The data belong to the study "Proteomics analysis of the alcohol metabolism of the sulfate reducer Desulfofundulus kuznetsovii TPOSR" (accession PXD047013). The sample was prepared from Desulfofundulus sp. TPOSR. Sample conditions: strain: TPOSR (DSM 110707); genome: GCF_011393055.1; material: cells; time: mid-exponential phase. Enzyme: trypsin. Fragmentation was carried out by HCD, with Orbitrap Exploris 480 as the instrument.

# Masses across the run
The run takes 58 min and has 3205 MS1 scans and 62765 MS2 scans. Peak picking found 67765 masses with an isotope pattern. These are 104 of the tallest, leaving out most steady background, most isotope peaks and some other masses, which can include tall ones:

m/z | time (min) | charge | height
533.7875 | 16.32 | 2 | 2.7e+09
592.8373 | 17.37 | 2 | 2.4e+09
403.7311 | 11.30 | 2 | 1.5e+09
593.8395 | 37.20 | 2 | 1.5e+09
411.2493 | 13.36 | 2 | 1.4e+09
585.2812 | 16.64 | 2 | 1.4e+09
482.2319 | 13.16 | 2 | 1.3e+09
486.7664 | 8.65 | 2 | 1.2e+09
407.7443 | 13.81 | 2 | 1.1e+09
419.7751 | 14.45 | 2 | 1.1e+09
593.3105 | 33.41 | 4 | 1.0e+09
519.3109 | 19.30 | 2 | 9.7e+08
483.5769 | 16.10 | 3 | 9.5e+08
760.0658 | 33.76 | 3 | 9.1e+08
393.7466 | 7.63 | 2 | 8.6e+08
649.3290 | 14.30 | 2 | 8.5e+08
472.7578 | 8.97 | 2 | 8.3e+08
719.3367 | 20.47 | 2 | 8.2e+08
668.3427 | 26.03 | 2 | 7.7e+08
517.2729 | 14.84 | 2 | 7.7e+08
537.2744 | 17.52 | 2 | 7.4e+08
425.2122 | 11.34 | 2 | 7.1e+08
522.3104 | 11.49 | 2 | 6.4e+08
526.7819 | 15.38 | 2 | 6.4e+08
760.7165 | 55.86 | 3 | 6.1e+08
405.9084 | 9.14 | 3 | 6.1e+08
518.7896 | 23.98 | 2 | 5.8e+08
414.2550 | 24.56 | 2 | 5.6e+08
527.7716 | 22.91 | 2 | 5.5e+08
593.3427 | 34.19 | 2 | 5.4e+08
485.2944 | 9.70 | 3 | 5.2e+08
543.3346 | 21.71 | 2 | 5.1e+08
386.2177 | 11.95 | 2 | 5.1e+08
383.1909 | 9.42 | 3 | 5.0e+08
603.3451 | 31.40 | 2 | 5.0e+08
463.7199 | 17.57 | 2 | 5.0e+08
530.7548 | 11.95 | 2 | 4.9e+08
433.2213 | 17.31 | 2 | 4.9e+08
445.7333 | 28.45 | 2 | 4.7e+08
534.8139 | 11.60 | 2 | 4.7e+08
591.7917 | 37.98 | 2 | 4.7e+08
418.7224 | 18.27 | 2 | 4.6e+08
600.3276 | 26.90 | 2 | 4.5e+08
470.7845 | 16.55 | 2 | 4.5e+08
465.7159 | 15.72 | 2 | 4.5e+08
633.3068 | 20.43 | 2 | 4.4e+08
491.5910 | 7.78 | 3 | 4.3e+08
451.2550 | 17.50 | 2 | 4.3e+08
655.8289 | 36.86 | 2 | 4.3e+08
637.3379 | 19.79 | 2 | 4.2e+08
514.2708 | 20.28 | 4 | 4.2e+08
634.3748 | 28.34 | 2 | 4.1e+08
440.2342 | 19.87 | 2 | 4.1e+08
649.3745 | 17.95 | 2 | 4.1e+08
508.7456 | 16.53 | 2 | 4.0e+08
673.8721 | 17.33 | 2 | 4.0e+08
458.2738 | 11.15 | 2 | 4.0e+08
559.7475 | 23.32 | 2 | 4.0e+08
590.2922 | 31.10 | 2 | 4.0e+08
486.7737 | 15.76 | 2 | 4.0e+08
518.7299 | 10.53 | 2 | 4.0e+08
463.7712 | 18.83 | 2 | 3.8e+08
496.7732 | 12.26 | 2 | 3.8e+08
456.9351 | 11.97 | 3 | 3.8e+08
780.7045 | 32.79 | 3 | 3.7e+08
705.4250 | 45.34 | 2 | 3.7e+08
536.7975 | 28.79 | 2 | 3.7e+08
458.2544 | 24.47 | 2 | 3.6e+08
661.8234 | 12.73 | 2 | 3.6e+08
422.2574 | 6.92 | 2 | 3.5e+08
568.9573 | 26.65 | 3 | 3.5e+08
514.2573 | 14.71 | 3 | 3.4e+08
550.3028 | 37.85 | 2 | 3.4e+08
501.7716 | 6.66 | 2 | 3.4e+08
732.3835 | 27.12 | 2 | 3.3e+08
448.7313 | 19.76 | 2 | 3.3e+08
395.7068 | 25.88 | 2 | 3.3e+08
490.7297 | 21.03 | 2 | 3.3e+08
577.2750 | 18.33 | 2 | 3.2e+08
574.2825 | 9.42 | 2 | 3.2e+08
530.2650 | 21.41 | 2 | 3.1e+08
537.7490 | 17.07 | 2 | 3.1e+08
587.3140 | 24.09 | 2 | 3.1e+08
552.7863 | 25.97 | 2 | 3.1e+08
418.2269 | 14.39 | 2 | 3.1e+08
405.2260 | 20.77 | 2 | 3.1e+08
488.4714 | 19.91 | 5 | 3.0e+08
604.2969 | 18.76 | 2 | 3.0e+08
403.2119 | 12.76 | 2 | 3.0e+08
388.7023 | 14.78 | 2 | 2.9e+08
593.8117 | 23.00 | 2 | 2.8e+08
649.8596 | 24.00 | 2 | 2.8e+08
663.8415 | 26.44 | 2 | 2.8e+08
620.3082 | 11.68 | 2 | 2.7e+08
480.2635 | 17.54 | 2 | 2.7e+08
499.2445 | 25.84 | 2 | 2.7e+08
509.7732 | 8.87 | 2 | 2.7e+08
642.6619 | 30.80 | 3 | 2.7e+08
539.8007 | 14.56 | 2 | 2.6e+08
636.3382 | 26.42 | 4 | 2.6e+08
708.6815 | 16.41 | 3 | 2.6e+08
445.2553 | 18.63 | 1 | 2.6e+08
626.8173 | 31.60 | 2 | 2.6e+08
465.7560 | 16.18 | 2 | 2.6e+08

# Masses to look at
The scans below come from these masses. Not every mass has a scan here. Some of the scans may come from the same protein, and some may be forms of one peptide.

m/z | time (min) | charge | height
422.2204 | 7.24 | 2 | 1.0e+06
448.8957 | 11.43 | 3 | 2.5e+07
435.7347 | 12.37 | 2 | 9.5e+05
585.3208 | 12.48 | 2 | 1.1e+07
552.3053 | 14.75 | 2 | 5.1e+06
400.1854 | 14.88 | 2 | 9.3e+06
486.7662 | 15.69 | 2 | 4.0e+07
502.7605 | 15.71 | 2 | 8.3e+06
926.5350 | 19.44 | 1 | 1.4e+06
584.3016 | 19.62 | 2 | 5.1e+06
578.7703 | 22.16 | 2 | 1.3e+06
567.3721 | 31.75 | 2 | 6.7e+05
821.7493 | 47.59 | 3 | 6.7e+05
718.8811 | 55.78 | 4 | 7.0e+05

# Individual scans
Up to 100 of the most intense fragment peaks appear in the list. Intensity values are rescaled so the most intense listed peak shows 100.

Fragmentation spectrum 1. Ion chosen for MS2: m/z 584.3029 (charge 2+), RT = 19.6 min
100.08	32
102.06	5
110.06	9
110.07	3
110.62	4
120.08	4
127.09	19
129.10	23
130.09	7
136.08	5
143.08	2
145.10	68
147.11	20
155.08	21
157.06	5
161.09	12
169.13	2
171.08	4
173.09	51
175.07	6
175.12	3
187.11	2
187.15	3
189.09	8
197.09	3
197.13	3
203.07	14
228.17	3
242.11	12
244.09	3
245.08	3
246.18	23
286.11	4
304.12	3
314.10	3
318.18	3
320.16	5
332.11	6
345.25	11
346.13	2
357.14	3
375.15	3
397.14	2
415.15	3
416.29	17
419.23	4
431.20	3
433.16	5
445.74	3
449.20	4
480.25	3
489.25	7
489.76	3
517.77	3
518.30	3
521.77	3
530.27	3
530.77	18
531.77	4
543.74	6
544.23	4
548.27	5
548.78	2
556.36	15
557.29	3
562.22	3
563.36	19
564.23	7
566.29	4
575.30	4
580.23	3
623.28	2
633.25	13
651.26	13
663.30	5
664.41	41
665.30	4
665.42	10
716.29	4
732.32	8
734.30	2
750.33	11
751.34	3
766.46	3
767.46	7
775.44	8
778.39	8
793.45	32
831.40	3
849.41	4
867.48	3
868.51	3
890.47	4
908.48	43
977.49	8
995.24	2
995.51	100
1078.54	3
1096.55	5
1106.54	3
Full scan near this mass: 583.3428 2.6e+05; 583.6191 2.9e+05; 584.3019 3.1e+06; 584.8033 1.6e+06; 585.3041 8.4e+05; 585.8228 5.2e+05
Interpretation: ATSDETFAVVK - 99%
Source protein: 3-hydroxybutyryl-CoA dehydrogenase (SAMN02745219_02856, A0A1M6KEN2, Desulfofundulus thermosubterraneus)
Peak labels: 995.51 y9; 145.10 a2; 173.09 b2; 908.48 y8; 664.41 y6; 793.45 y7; 246.18 y2; 129.10 y1-H2O; 155.08 b2-H2O; 147.11 y1; 563.36 y5; 416.29 y4; 203.07 internal SD; 242.11 b3-H2O; 161.09 internal TS-CO; 345.25 y3; 775.44 y7-H2O; 189.09 internal TS; 977.49 y9-H2O; 489.25 y9-H2O^2; 130.09 y1-NH3; 332.11 internal SDE; 175.07 internal SD-CO; 102.06 Imm-E; 320.16 internal TFA; 1096.55 y10; 433.16 internal TSDE; 120.08 Imm-F; 286.11 internal TSD-H2O; 171.08 internal TS-H2O; 449.20 internal ETFA; 419.23 internal TFAV; 575.30 precursor-H2O^2; 890.47 y8-H2O; 357.14 b4-H2O; 1078.54 y10-H2O; 375.15 b4; 304.12 internal TSD; 314.10 internal SDE-H2O; 245.08 internal DE; 318.18 internal FAV; 445.74 y8-H2O^2; 228.17 y2-H2O; 734.30 b7-H2O; 346.13 internal DET; 548.78 y10^2

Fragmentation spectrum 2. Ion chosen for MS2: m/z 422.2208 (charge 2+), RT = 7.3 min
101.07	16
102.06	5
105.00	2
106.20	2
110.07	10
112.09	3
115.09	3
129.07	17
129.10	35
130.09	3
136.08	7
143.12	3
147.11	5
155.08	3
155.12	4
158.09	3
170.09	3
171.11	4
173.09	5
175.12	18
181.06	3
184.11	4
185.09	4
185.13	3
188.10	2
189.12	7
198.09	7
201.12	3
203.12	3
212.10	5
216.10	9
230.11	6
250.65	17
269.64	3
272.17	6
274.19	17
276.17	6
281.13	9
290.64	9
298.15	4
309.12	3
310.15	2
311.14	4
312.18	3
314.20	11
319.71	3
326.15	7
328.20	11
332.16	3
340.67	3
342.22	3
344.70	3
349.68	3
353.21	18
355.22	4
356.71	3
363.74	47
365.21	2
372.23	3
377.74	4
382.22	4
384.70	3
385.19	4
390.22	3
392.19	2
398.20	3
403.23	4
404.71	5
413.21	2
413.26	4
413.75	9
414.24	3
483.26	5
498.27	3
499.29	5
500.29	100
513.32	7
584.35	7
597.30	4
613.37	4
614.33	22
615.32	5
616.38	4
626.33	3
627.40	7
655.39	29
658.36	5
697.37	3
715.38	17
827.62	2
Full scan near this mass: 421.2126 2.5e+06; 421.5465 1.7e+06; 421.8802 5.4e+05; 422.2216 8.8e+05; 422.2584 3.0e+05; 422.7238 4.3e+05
Interpretation: GATNPEVR - 99%
Source protein: N5-carboxyaminoimidazole ribonucleotide mutase (purE, A0A1M6IVV6, Desulfofundulus thermosubterraneus)
Peak labels: 500.29 y4; 614.33 y5; 175.12 y1; 250.65 y4^2; 274.19 y2; 715.38 y6; 129.07 b2; 101.07 a2; 326.15 b4-H2O; 230.11 b3; 102.06 Imm-E; 212.10 b3-H2O; 483.26 y4-NH3; 597.30 y5-NH3; 403.23 y3; 112.09 Imm-R-NH3; 158.09 y1-NH3; 697.37 y6-H2O; 349.68 y6-NH3^2; 384.70 y7-H2O^2

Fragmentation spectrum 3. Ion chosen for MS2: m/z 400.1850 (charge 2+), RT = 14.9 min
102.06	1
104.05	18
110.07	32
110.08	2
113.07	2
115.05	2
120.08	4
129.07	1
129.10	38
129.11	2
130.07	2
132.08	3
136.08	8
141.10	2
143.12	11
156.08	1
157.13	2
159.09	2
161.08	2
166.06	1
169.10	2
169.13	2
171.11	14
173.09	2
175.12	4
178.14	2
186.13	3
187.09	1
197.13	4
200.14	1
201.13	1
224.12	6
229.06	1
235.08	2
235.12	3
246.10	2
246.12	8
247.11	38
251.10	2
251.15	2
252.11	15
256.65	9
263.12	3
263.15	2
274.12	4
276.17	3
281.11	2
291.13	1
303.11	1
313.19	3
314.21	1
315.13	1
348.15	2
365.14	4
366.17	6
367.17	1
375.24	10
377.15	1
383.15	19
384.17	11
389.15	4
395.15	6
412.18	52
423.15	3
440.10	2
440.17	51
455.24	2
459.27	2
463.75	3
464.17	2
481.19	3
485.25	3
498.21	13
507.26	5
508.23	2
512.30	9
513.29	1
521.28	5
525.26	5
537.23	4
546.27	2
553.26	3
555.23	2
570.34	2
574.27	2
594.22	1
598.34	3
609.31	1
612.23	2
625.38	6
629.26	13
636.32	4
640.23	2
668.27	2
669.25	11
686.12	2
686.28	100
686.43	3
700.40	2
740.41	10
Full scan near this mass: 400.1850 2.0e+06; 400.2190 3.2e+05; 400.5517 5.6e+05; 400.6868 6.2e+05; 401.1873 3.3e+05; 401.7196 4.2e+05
Interpretation: LGMNHPM - 98%
Source protein: 3-hydroxybutyryl-CoA dehydrogenase (SAMN02745219_02856, A0A1M6KEN2, Desulfofundulus thermosubterraneus)
Peak labels: 686.28 y6; 440.17 internal GMNH; 247.11 y2; 110.07 Imm-H; 383.15 internal MNH; 104.05 Imm-M; 171.11 b2; 498.21 y4; 629.26 y5; 384.17 y3; 143.12 a2; 669.25 y6-NH3; 525.26 a5; 553.26 b5; 481.19 y4-NH3; 612.23 y5-NH3; 303.11 internal GMN; 315.13 y5^2

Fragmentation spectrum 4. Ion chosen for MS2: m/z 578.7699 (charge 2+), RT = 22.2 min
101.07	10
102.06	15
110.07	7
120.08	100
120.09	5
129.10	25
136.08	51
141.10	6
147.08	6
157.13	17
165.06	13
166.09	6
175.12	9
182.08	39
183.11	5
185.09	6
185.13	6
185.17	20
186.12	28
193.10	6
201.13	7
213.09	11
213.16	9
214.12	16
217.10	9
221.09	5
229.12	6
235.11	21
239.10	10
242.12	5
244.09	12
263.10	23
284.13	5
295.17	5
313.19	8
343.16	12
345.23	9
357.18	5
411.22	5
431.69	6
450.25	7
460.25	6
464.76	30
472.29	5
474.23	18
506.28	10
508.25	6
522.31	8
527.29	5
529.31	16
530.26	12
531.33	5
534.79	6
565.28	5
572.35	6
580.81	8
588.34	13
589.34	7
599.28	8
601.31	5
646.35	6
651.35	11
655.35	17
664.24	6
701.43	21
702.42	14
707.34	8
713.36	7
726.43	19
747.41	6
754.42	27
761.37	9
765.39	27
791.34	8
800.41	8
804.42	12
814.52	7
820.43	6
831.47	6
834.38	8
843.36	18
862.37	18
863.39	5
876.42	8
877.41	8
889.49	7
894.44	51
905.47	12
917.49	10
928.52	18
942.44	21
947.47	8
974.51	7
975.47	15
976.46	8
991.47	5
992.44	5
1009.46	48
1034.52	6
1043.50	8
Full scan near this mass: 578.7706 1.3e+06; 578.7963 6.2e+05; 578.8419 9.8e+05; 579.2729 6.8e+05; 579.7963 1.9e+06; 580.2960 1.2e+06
Interpretation: FDENERALY - 99%
Source protein: Uncharacterized protein (SAMN02745219_02948, A0A1M6KQQ0, Desulfofundulus thermosubterraneus)
Peak labels: 120.08 Imm-F; 894.44 y7; 136.08 Imm-Y; 1009.46 y8; 182.08 y1; 765.39 y6; 263.10 b2; 235.11 a2; 862.37 b7; 102.06 Imm-E; 651.35 y5; 522.31 y4; 877.41 y7-NH3; 876.42 y7-H2O; 791.34 b6; 834.38 a7; 431.69 b7^2; 992.44 y8-NH3

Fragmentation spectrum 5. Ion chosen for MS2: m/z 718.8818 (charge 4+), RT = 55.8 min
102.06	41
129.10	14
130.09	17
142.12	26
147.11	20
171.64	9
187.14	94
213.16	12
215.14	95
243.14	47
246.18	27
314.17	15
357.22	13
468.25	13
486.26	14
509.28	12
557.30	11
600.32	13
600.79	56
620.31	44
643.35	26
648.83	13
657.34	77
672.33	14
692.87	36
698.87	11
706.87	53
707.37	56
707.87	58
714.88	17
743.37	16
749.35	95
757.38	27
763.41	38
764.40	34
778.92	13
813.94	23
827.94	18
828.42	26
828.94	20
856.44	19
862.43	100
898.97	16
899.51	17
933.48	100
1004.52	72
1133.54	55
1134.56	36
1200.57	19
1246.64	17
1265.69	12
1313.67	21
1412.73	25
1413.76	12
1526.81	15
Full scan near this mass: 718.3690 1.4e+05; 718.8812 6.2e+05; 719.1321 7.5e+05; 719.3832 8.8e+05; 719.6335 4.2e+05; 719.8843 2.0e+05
Interpretation: ITPSTSLADAKDVDLVIEAAIENMEVK - 90%
Source protein: 3-hydroxybutyryl-CoA dehydrogenase (SAMN02745219_02856, A0A1M6KEN2, Desulfofundulus thermosubterraneus)
Peak labels: 862.43 y7; 933.48 y8; 215.14 b2; 749.35 y6; 187.14 a2; 1004.52 y9; 707.87 b14^2; 1133.54 y10; 243.14 internal IE; 620.31 y5; 102.06 Imm-E; 764.40 b15^2; 246.18 y2; 828.42 y15-NH3^2; 813.94 b16^2; 147.11 y1; 827.94 y15-H2O^2; 1246.64 y11; 130.09 y1-NH3; 314.17 internal IEA; 129.10 y1-H2O; 486.26 internal PSTSL; 213.16 internal LV; 557.30 internal PSTSLA

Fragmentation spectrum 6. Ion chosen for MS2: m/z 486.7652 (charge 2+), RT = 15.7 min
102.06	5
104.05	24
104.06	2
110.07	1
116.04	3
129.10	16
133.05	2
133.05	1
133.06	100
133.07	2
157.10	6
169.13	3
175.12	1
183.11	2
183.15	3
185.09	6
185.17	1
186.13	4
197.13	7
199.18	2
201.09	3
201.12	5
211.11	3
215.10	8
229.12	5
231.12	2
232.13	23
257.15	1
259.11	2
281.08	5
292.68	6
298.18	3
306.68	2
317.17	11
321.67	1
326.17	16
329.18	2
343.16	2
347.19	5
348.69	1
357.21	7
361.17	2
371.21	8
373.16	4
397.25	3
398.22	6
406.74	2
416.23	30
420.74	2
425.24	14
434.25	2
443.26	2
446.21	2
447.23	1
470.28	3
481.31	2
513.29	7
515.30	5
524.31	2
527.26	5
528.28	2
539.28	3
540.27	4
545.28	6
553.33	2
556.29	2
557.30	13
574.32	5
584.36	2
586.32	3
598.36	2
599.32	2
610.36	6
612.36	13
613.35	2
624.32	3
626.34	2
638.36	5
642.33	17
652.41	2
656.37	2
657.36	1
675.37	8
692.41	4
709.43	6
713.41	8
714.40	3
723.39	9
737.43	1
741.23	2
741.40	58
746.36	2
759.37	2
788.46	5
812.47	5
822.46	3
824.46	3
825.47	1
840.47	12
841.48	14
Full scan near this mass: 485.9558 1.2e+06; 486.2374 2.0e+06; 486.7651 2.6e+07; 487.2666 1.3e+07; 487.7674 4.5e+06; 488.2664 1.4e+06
Interpretation: MGKVPVEVN - 99%
Source protein: 3-hydroxybutyryl-CoA dehydrogenase (SAMN02745219_02856, A0A1M6KEN2, Desulfofundulus thermosubterraneus)
Peak labels: 133.06 y1; 741.40 b7; 416.23 b4; 104.05 Imm-M; 232.13 y2; 326.17 internal PVE; 425.24 internal VPVE; 841.48 y8; 557.30 y5; 612.36 b6; 840.47 b8; 317.17 b3; 723.39 b7-H2O; 713.41 a7; 215.10 y2-NH3; 371.21 b7^2; 513.29 b5; 197.13 internal VP; 398.22 b4-H2O; 229.12 internal VE; 201.12 internal VE-CO; 102.06 Imm-E; 638.36 y6-H2O; 812.47 a8; 186.13 internal GK; 540.27 y5-NH3; 822.46 b8-H2O; 824.46 y8-NH3; 169.13 internal VP-CO; 116.04 y1-NH3; 539.28 y5-H2O; 211.11 internal VE-H2O; 584.36 a6; 361.17 y3; 306.68 b6^2; 343.16 y3-H2O; 656.37 y6; 420.74 b8^2; 257.15 b5^2

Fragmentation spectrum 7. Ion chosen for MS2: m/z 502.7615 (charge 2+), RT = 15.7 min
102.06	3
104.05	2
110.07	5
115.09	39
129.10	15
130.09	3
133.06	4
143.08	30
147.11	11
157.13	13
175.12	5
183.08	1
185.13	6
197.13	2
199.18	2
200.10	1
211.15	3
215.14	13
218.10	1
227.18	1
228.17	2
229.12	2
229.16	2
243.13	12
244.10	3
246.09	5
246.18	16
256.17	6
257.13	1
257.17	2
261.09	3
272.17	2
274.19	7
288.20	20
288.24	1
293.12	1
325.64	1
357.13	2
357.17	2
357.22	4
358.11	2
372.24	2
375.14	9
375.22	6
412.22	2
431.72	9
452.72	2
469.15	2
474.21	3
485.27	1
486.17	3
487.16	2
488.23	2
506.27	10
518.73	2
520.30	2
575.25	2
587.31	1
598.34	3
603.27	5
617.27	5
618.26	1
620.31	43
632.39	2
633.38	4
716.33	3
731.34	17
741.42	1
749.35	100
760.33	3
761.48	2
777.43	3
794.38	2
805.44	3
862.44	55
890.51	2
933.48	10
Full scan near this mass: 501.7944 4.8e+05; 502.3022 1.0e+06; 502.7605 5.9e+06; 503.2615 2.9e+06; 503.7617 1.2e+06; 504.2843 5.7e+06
Compared with scan 5, the neutral mass is about 1867.99 Da lighter. Recurring here: scan 5's y1, y2, y5, y6, y7 and y8.
Interpretation: AAIENMEVK - 99%
Source protein: 3-hydroxybutyryl-CoA dehydrogenase (SAMN02745219_02856, A0A1M6KEN2, Desulfofundulus thermosubterraneus)
Peak labels: 749.35 y6; 862.44 y7; 620.31 y5; 115.09 a2; 143.08 b2; 731.34 y6-H2O; 246.18 y2; 129.10 y1-H2O; 215.14 internal IE-CO; 157.13 internal AI-CO; 243.13 internal IE; 147.11 y1; 933.48 y8; 506.27 y4; 431.72 y7^2; 375.14 internal ENM; 185.13 internal AI; 256.17 b3; 375.22 y3; 246.09 internal NM; 357.22 y3-H2O; 244.10 internal EN; 102.06 Imm-E; 130.09 y1-NH3; 474.21 internal NMEV; 261.09 internal ME; 357.13 internal ENM-H2O; 229.16 y2-NH3; 228.17 a3; 104.05 Imm-M; 218.10 internal NM-CO

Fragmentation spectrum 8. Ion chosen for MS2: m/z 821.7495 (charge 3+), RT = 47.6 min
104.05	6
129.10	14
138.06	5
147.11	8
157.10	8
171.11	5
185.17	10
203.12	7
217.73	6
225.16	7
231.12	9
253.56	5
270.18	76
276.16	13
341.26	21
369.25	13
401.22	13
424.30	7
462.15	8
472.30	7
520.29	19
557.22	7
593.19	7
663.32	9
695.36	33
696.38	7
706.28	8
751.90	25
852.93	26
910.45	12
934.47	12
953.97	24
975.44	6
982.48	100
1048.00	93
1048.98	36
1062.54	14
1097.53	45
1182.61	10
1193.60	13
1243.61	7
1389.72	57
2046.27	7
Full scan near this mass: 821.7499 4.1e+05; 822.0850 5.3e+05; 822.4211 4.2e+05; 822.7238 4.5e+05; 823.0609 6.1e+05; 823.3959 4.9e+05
Interpretation: VGIVMGSDSDLPVMKEAVDMLEK - 99%
Source protein: N5-carboxyaminoimidazole ribonucleotide mutase (purE, A0A1M6IVV6, Desulfofundulus thermosubterraneus)
Peak labels: 982.48 y18^2; 1048.00 y19^2; 270.18 b3; 1389.72 y12; 1097.53 y20^2; 695.36 y12^2; 852.93 y15^2; 751.90 y13^2; 953.97 y17^2; 341.26 a4; 520.29 y4; 129.10 a2; 1062.54 y9; 1193.60 y10; 276.16 y2; 369.25 b4; 910.45 y16^2; 934.47 y8; 231.12 internal VM; 157.10 b2; 147.11 y1; 203.12 internal VM-CO; 104.05 Imm-M; 171.11 internal GI

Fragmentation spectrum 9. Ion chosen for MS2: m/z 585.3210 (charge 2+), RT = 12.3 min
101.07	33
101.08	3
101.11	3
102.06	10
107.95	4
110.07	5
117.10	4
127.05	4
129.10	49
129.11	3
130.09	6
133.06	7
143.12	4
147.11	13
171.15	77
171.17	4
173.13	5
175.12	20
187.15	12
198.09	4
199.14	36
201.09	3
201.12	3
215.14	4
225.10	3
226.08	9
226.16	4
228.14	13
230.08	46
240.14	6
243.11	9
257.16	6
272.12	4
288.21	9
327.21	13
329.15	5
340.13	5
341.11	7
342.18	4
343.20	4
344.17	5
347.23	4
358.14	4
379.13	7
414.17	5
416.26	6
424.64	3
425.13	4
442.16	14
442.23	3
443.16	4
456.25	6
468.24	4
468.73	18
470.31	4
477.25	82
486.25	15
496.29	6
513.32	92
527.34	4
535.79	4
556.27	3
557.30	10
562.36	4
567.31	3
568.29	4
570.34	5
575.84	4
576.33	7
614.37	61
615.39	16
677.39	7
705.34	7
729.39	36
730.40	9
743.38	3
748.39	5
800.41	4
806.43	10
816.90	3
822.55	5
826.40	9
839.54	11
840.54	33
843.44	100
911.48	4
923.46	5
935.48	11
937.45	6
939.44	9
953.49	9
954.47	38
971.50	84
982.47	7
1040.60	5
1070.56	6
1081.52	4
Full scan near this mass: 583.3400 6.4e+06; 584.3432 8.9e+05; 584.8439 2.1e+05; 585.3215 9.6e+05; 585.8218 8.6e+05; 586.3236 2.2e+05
Interpretation: VVQNDTPQIR - 99%
Source protein: Large ribosomal subunit protein uL30 (rpmD, A0A1M6G9H4, Desulfofundulus thermosubterraneus)
Peak labels: 843.44 y7; 513.32 y4; 971.50 y8; 477.25 y8-H2O^2; 171.15 a2; 614.37 y5; 230.08 internal ND; 954.47 y8-NH3; 199.14 b2; 729.39 y6; 101.07 Imm-Q; 175.12 y1; 486.25 y8^2; 228.14 internal VQ; 327.21 b3; 826.40 y7-NH3; 953.49 y8-H2O; 243.11 internal QN; 288.21 y2; 496.29 y4-NH3; 416.26 y3; 1070.56 y9; 358.14 internal QND; 535.79 y9^2; 342.18 internal VQN; 556.27 b5; 129.11 Imm-R

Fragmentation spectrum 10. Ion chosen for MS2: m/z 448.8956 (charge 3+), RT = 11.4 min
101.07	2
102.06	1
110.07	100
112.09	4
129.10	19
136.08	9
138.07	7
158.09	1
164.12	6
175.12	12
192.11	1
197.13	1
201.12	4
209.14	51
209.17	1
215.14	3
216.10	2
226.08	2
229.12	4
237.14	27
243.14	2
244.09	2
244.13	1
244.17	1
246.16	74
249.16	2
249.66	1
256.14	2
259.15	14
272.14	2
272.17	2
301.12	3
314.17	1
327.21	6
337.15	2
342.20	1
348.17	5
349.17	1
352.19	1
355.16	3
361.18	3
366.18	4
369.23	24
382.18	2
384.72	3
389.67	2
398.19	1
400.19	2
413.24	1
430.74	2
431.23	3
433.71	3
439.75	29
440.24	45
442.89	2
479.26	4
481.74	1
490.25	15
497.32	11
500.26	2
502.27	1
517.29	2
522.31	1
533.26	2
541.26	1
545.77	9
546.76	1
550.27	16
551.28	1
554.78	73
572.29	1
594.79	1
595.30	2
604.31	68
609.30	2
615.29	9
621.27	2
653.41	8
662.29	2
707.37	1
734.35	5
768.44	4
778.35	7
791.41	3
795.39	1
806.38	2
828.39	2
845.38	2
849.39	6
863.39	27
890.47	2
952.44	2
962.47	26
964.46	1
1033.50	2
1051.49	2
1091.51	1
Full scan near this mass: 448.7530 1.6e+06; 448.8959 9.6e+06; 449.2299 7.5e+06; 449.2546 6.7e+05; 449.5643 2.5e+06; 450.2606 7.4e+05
Interpretation: HVELAYDRDAR - 99%
Source protein: Uncharacterized protein (SAMN02745219_02948, A0A1M6KQQ0, Desulfofundulus thermosubterraneus)
Peak labels: 110.07 Imm-H; 246.16 y2; 554.78 y9^2; 604.31 y10^2; 209.14 a2; 237.14 b2; 962.47 y8-NH3; 550.27 b9^2; 490.25 y8^2; 259.15 y4^2; 175.12 y1; 136.08 Imm-Y; 545.77 y9-H2O^2; 615.29 y5-NH3; 778.35 y6-NH3; 849.39 y7-NH3; 348.17 b3-H2O; 229.12 internal VE; 201.12 internal VE-CO; 112.09 Imm-R-NH3; 366.18 b3; 479.26 b4; 215.14 internal EL-CO; 433.71 y7^2; 361.18 y3; 442.89 precursor-H2O^3; 595.30 y10-H2O^2; 243.14 internal EL; 500.26 y4-NH3; 272.14 internal DR; 517.29 y4; 828.39 b7; 389.67 y6-NH3^2; 1091.51 y9-NH3; 481.74 y8-NH3^2; 398.19 y6^2; 342.20 internal VEL; 102.06 Imm-E; 413.24 internal VELA; 158.09 y1-NH3; 541.26 b9-H2O^2

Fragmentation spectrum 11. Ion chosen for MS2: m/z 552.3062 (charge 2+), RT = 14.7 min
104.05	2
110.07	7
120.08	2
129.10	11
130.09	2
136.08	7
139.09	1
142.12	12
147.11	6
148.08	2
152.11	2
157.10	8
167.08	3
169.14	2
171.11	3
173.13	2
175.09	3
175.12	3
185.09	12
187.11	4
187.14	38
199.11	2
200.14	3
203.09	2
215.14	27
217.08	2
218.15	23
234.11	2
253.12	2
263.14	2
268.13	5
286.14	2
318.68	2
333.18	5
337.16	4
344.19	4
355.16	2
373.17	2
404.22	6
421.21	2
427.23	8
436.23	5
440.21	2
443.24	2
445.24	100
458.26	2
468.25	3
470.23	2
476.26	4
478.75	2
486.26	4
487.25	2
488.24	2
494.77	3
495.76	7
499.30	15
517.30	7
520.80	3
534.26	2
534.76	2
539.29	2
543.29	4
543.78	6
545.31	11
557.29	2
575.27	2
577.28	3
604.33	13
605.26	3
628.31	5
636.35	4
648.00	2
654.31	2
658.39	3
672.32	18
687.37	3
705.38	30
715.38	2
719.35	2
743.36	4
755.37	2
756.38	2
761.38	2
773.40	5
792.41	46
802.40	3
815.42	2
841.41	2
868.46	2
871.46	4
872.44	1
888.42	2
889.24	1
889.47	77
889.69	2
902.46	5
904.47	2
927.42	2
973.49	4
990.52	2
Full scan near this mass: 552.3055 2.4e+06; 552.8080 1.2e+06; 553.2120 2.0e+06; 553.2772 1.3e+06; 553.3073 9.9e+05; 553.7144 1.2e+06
Interpretation: ITPSTSLADAK - 99%
Source protein: 3-hydroxybutyryl-CoA dehydrogenase (SAMN02745219_02856, A0A1M6KEN2, Desulfofundulus thermosubterraneus)
Peak labels: 445.24 y9^2; 889.47 y9; 792.41 y8; 187.14 a2; 705.38 y7; 215.14 b2; 218.15 y2; 604.33 y6; 185.09 internal PS; 129.10 y1-H2O; 157.10 internal PS-CO; 495.76 y10^2; 517.30 y5; 404.22 y4; 147.11 y1; 436.23 y9-H2O^2; 333.18 y3; 268.13 internal TPS-H2O; 871.46 y9-H2O; 344.19 y7-H2O^2; 486.26 internal PSTSL; 973.49 y10-NH3; 171.11 internal TP-CO; 687.37 y7-H2O; 200.14 y2-H2O; 167.08 internal PS-H2O; 373.17 internal PSTS; 990.52 y10; 199.11 internal TP; 286.14 internal TPS; 487.25 y10-NH3^2; 557.29 internal PSTSLA; 130.09 y1-NH3; 872.44 y9-NH3

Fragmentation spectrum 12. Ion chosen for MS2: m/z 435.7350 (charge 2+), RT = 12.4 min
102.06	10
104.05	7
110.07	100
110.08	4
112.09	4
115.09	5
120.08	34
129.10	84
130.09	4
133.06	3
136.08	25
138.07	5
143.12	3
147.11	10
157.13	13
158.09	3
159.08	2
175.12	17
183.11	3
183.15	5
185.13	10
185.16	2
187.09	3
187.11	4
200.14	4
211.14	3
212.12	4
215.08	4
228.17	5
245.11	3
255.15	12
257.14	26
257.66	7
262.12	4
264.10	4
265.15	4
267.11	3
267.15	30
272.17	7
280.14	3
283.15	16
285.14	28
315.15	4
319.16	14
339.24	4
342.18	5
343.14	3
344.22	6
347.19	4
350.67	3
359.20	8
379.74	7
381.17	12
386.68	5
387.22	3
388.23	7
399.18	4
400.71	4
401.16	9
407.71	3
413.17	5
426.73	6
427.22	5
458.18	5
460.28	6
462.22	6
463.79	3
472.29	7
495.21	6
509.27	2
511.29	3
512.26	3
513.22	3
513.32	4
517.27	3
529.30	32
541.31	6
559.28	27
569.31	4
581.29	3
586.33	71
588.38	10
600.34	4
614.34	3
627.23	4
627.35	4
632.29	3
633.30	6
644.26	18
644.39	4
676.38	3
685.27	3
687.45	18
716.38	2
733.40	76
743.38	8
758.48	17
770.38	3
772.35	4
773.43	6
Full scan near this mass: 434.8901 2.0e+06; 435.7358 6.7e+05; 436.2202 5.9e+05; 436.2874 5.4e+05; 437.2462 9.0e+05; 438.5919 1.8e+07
Interpretation: HFNISPR - 99%
Source protein: Uncharacterized protein (SAMN02745219_02948, A0A1M6KQQ0, Desulfofundulus thermosubterraneus)
Peak labels: 110.07 Imm-H; 733.40 y6; 586.33 y5; 120.08 Imm-F; 285.14 b2; 257.14 a2; 175.12 y1; 255.15 y2-NH3; 381.17 b3-H2O; 359.20 y3; 472.29 y4; 272.17 y2; 426.73 precursor-H2O^2; 342.18 y3-NH3; 427.22 precursor-NH3^2; 262.12 internal FN; 112.09 Imm-R-NH3; 569.31 y5-NH3; 399.18 b3; 158.09 y1-NH3; 581.29 b5-H2O; 512.26 b4; 716.38 y6-NH3

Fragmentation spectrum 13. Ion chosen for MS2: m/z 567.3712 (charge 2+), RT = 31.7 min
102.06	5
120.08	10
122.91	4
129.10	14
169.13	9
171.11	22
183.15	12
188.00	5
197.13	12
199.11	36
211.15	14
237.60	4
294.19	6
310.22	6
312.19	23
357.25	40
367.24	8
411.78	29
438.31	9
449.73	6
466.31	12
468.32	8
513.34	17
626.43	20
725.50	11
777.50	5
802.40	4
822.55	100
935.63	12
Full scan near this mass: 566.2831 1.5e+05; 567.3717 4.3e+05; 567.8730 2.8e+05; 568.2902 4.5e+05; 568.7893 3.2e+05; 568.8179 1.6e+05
Interpretation: TPLPVIGVPIK - 99%
Source protein: N5-carboxyaminoimidazole ribonucleotide mutase (purE, A0A1M6IVV6, Desulfofundulus thermosubterraneus)
Peak labels: 822.55 y8; 357.25 y3; 199.11 b2; 411.78 y8^2; 312.19 b3; 171.11 a2; 626.43 y6; 513.34 y5; 129.10 y1-H2O; 211.15 internal PL; 197.13 internal PV; 935.63 y9; 466.31 internal PVIGV; 183.15 internal PL-CO; 725.50 y7; 169.13 internal PV-CO; 438.31 y4-H2O; 367.24 internal PVIG; 468.32 y9^2; 310.22 internal LPV

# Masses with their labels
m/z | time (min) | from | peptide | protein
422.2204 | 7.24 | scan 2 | GATNPEVR | purE
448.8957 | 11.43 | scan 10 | HVELAYDRDAR | Uncharacterized protein (A0A1M6KQQ0)
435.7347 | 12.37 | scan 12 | HFNISPR | Uncharacterized protein (A0A1M6KQQ0)
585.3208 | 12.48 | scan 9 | VVQNDTPQIR | rpmD
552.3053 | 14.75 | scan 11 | ITPSTSLADAK | 3-hydroxybutyryl-CoA dehydrogenase (A0A1M6KEN2)
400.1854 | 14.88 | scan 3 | LGMNHPM | 3-hydroxybutyryl-CoA dehydrogenase (A0A1M6KEN2)
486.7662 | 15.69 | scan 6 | MGKVPVEVN | 3-hydroxybutyryl-CoA dehydrogenase (A0A1M6KEN2)
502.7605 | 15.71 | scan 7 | AAIENMEVK | 3-hydroxybutyryl-CoA dehydrogenase (A0A1M6KEN2)
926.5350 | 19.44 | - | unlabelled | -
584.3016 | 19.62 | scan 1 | ATSDETFAVVK | 3-hydroxybutyryl-CoA dehydrogenase (A0A1M6KEN2)
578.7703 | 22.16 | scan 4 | FDENERALY | Uncharacterized protein (A0A1M6KQQ0)
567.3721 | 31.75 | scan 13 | TPLPVIGVPIK | purE
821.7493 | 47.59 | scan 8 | VGIVMGSDSDLPVMKEAVDMLEK | purE
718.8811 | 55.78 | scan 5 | ITPSTSLADAKDVDLVIEAAIENMEVK | 3-hydroxybutyryl-CoA dehydrogenase (A0A1M6KEN2)

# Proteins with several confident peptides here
- Scans 1, 3, 5, 6, 7 and 11: 6 peptides of 3-hydroxybutyryl-CoA dehydrogenase (SAMN02745219_02856, A0A1M6KEN2, Desulfofundulus thermosubterraneus). These scans cover residues 71-97, 158-168, 174-182 and 220-226 of its 284 residues.
- Scans 2, 8 and 13: 3 peptides of N5-carboxyaminoimidazole ribonucleotide mutase (purE, A0A1M6IVV6, Desulfofundulus thermosubterraneus). These scans cover residues 6-28, 80-90 and 132-139 of its 177 residues.
- Scans 4, 10 and 12: 3 peptides of Uncharacterized protein (SAMN02745219_02948, A0A1M6KQQ0, Desulfofundulus thermosubterraneus). These scans cover residues 40-50, 77-83 and 90-98 of its 108 residues.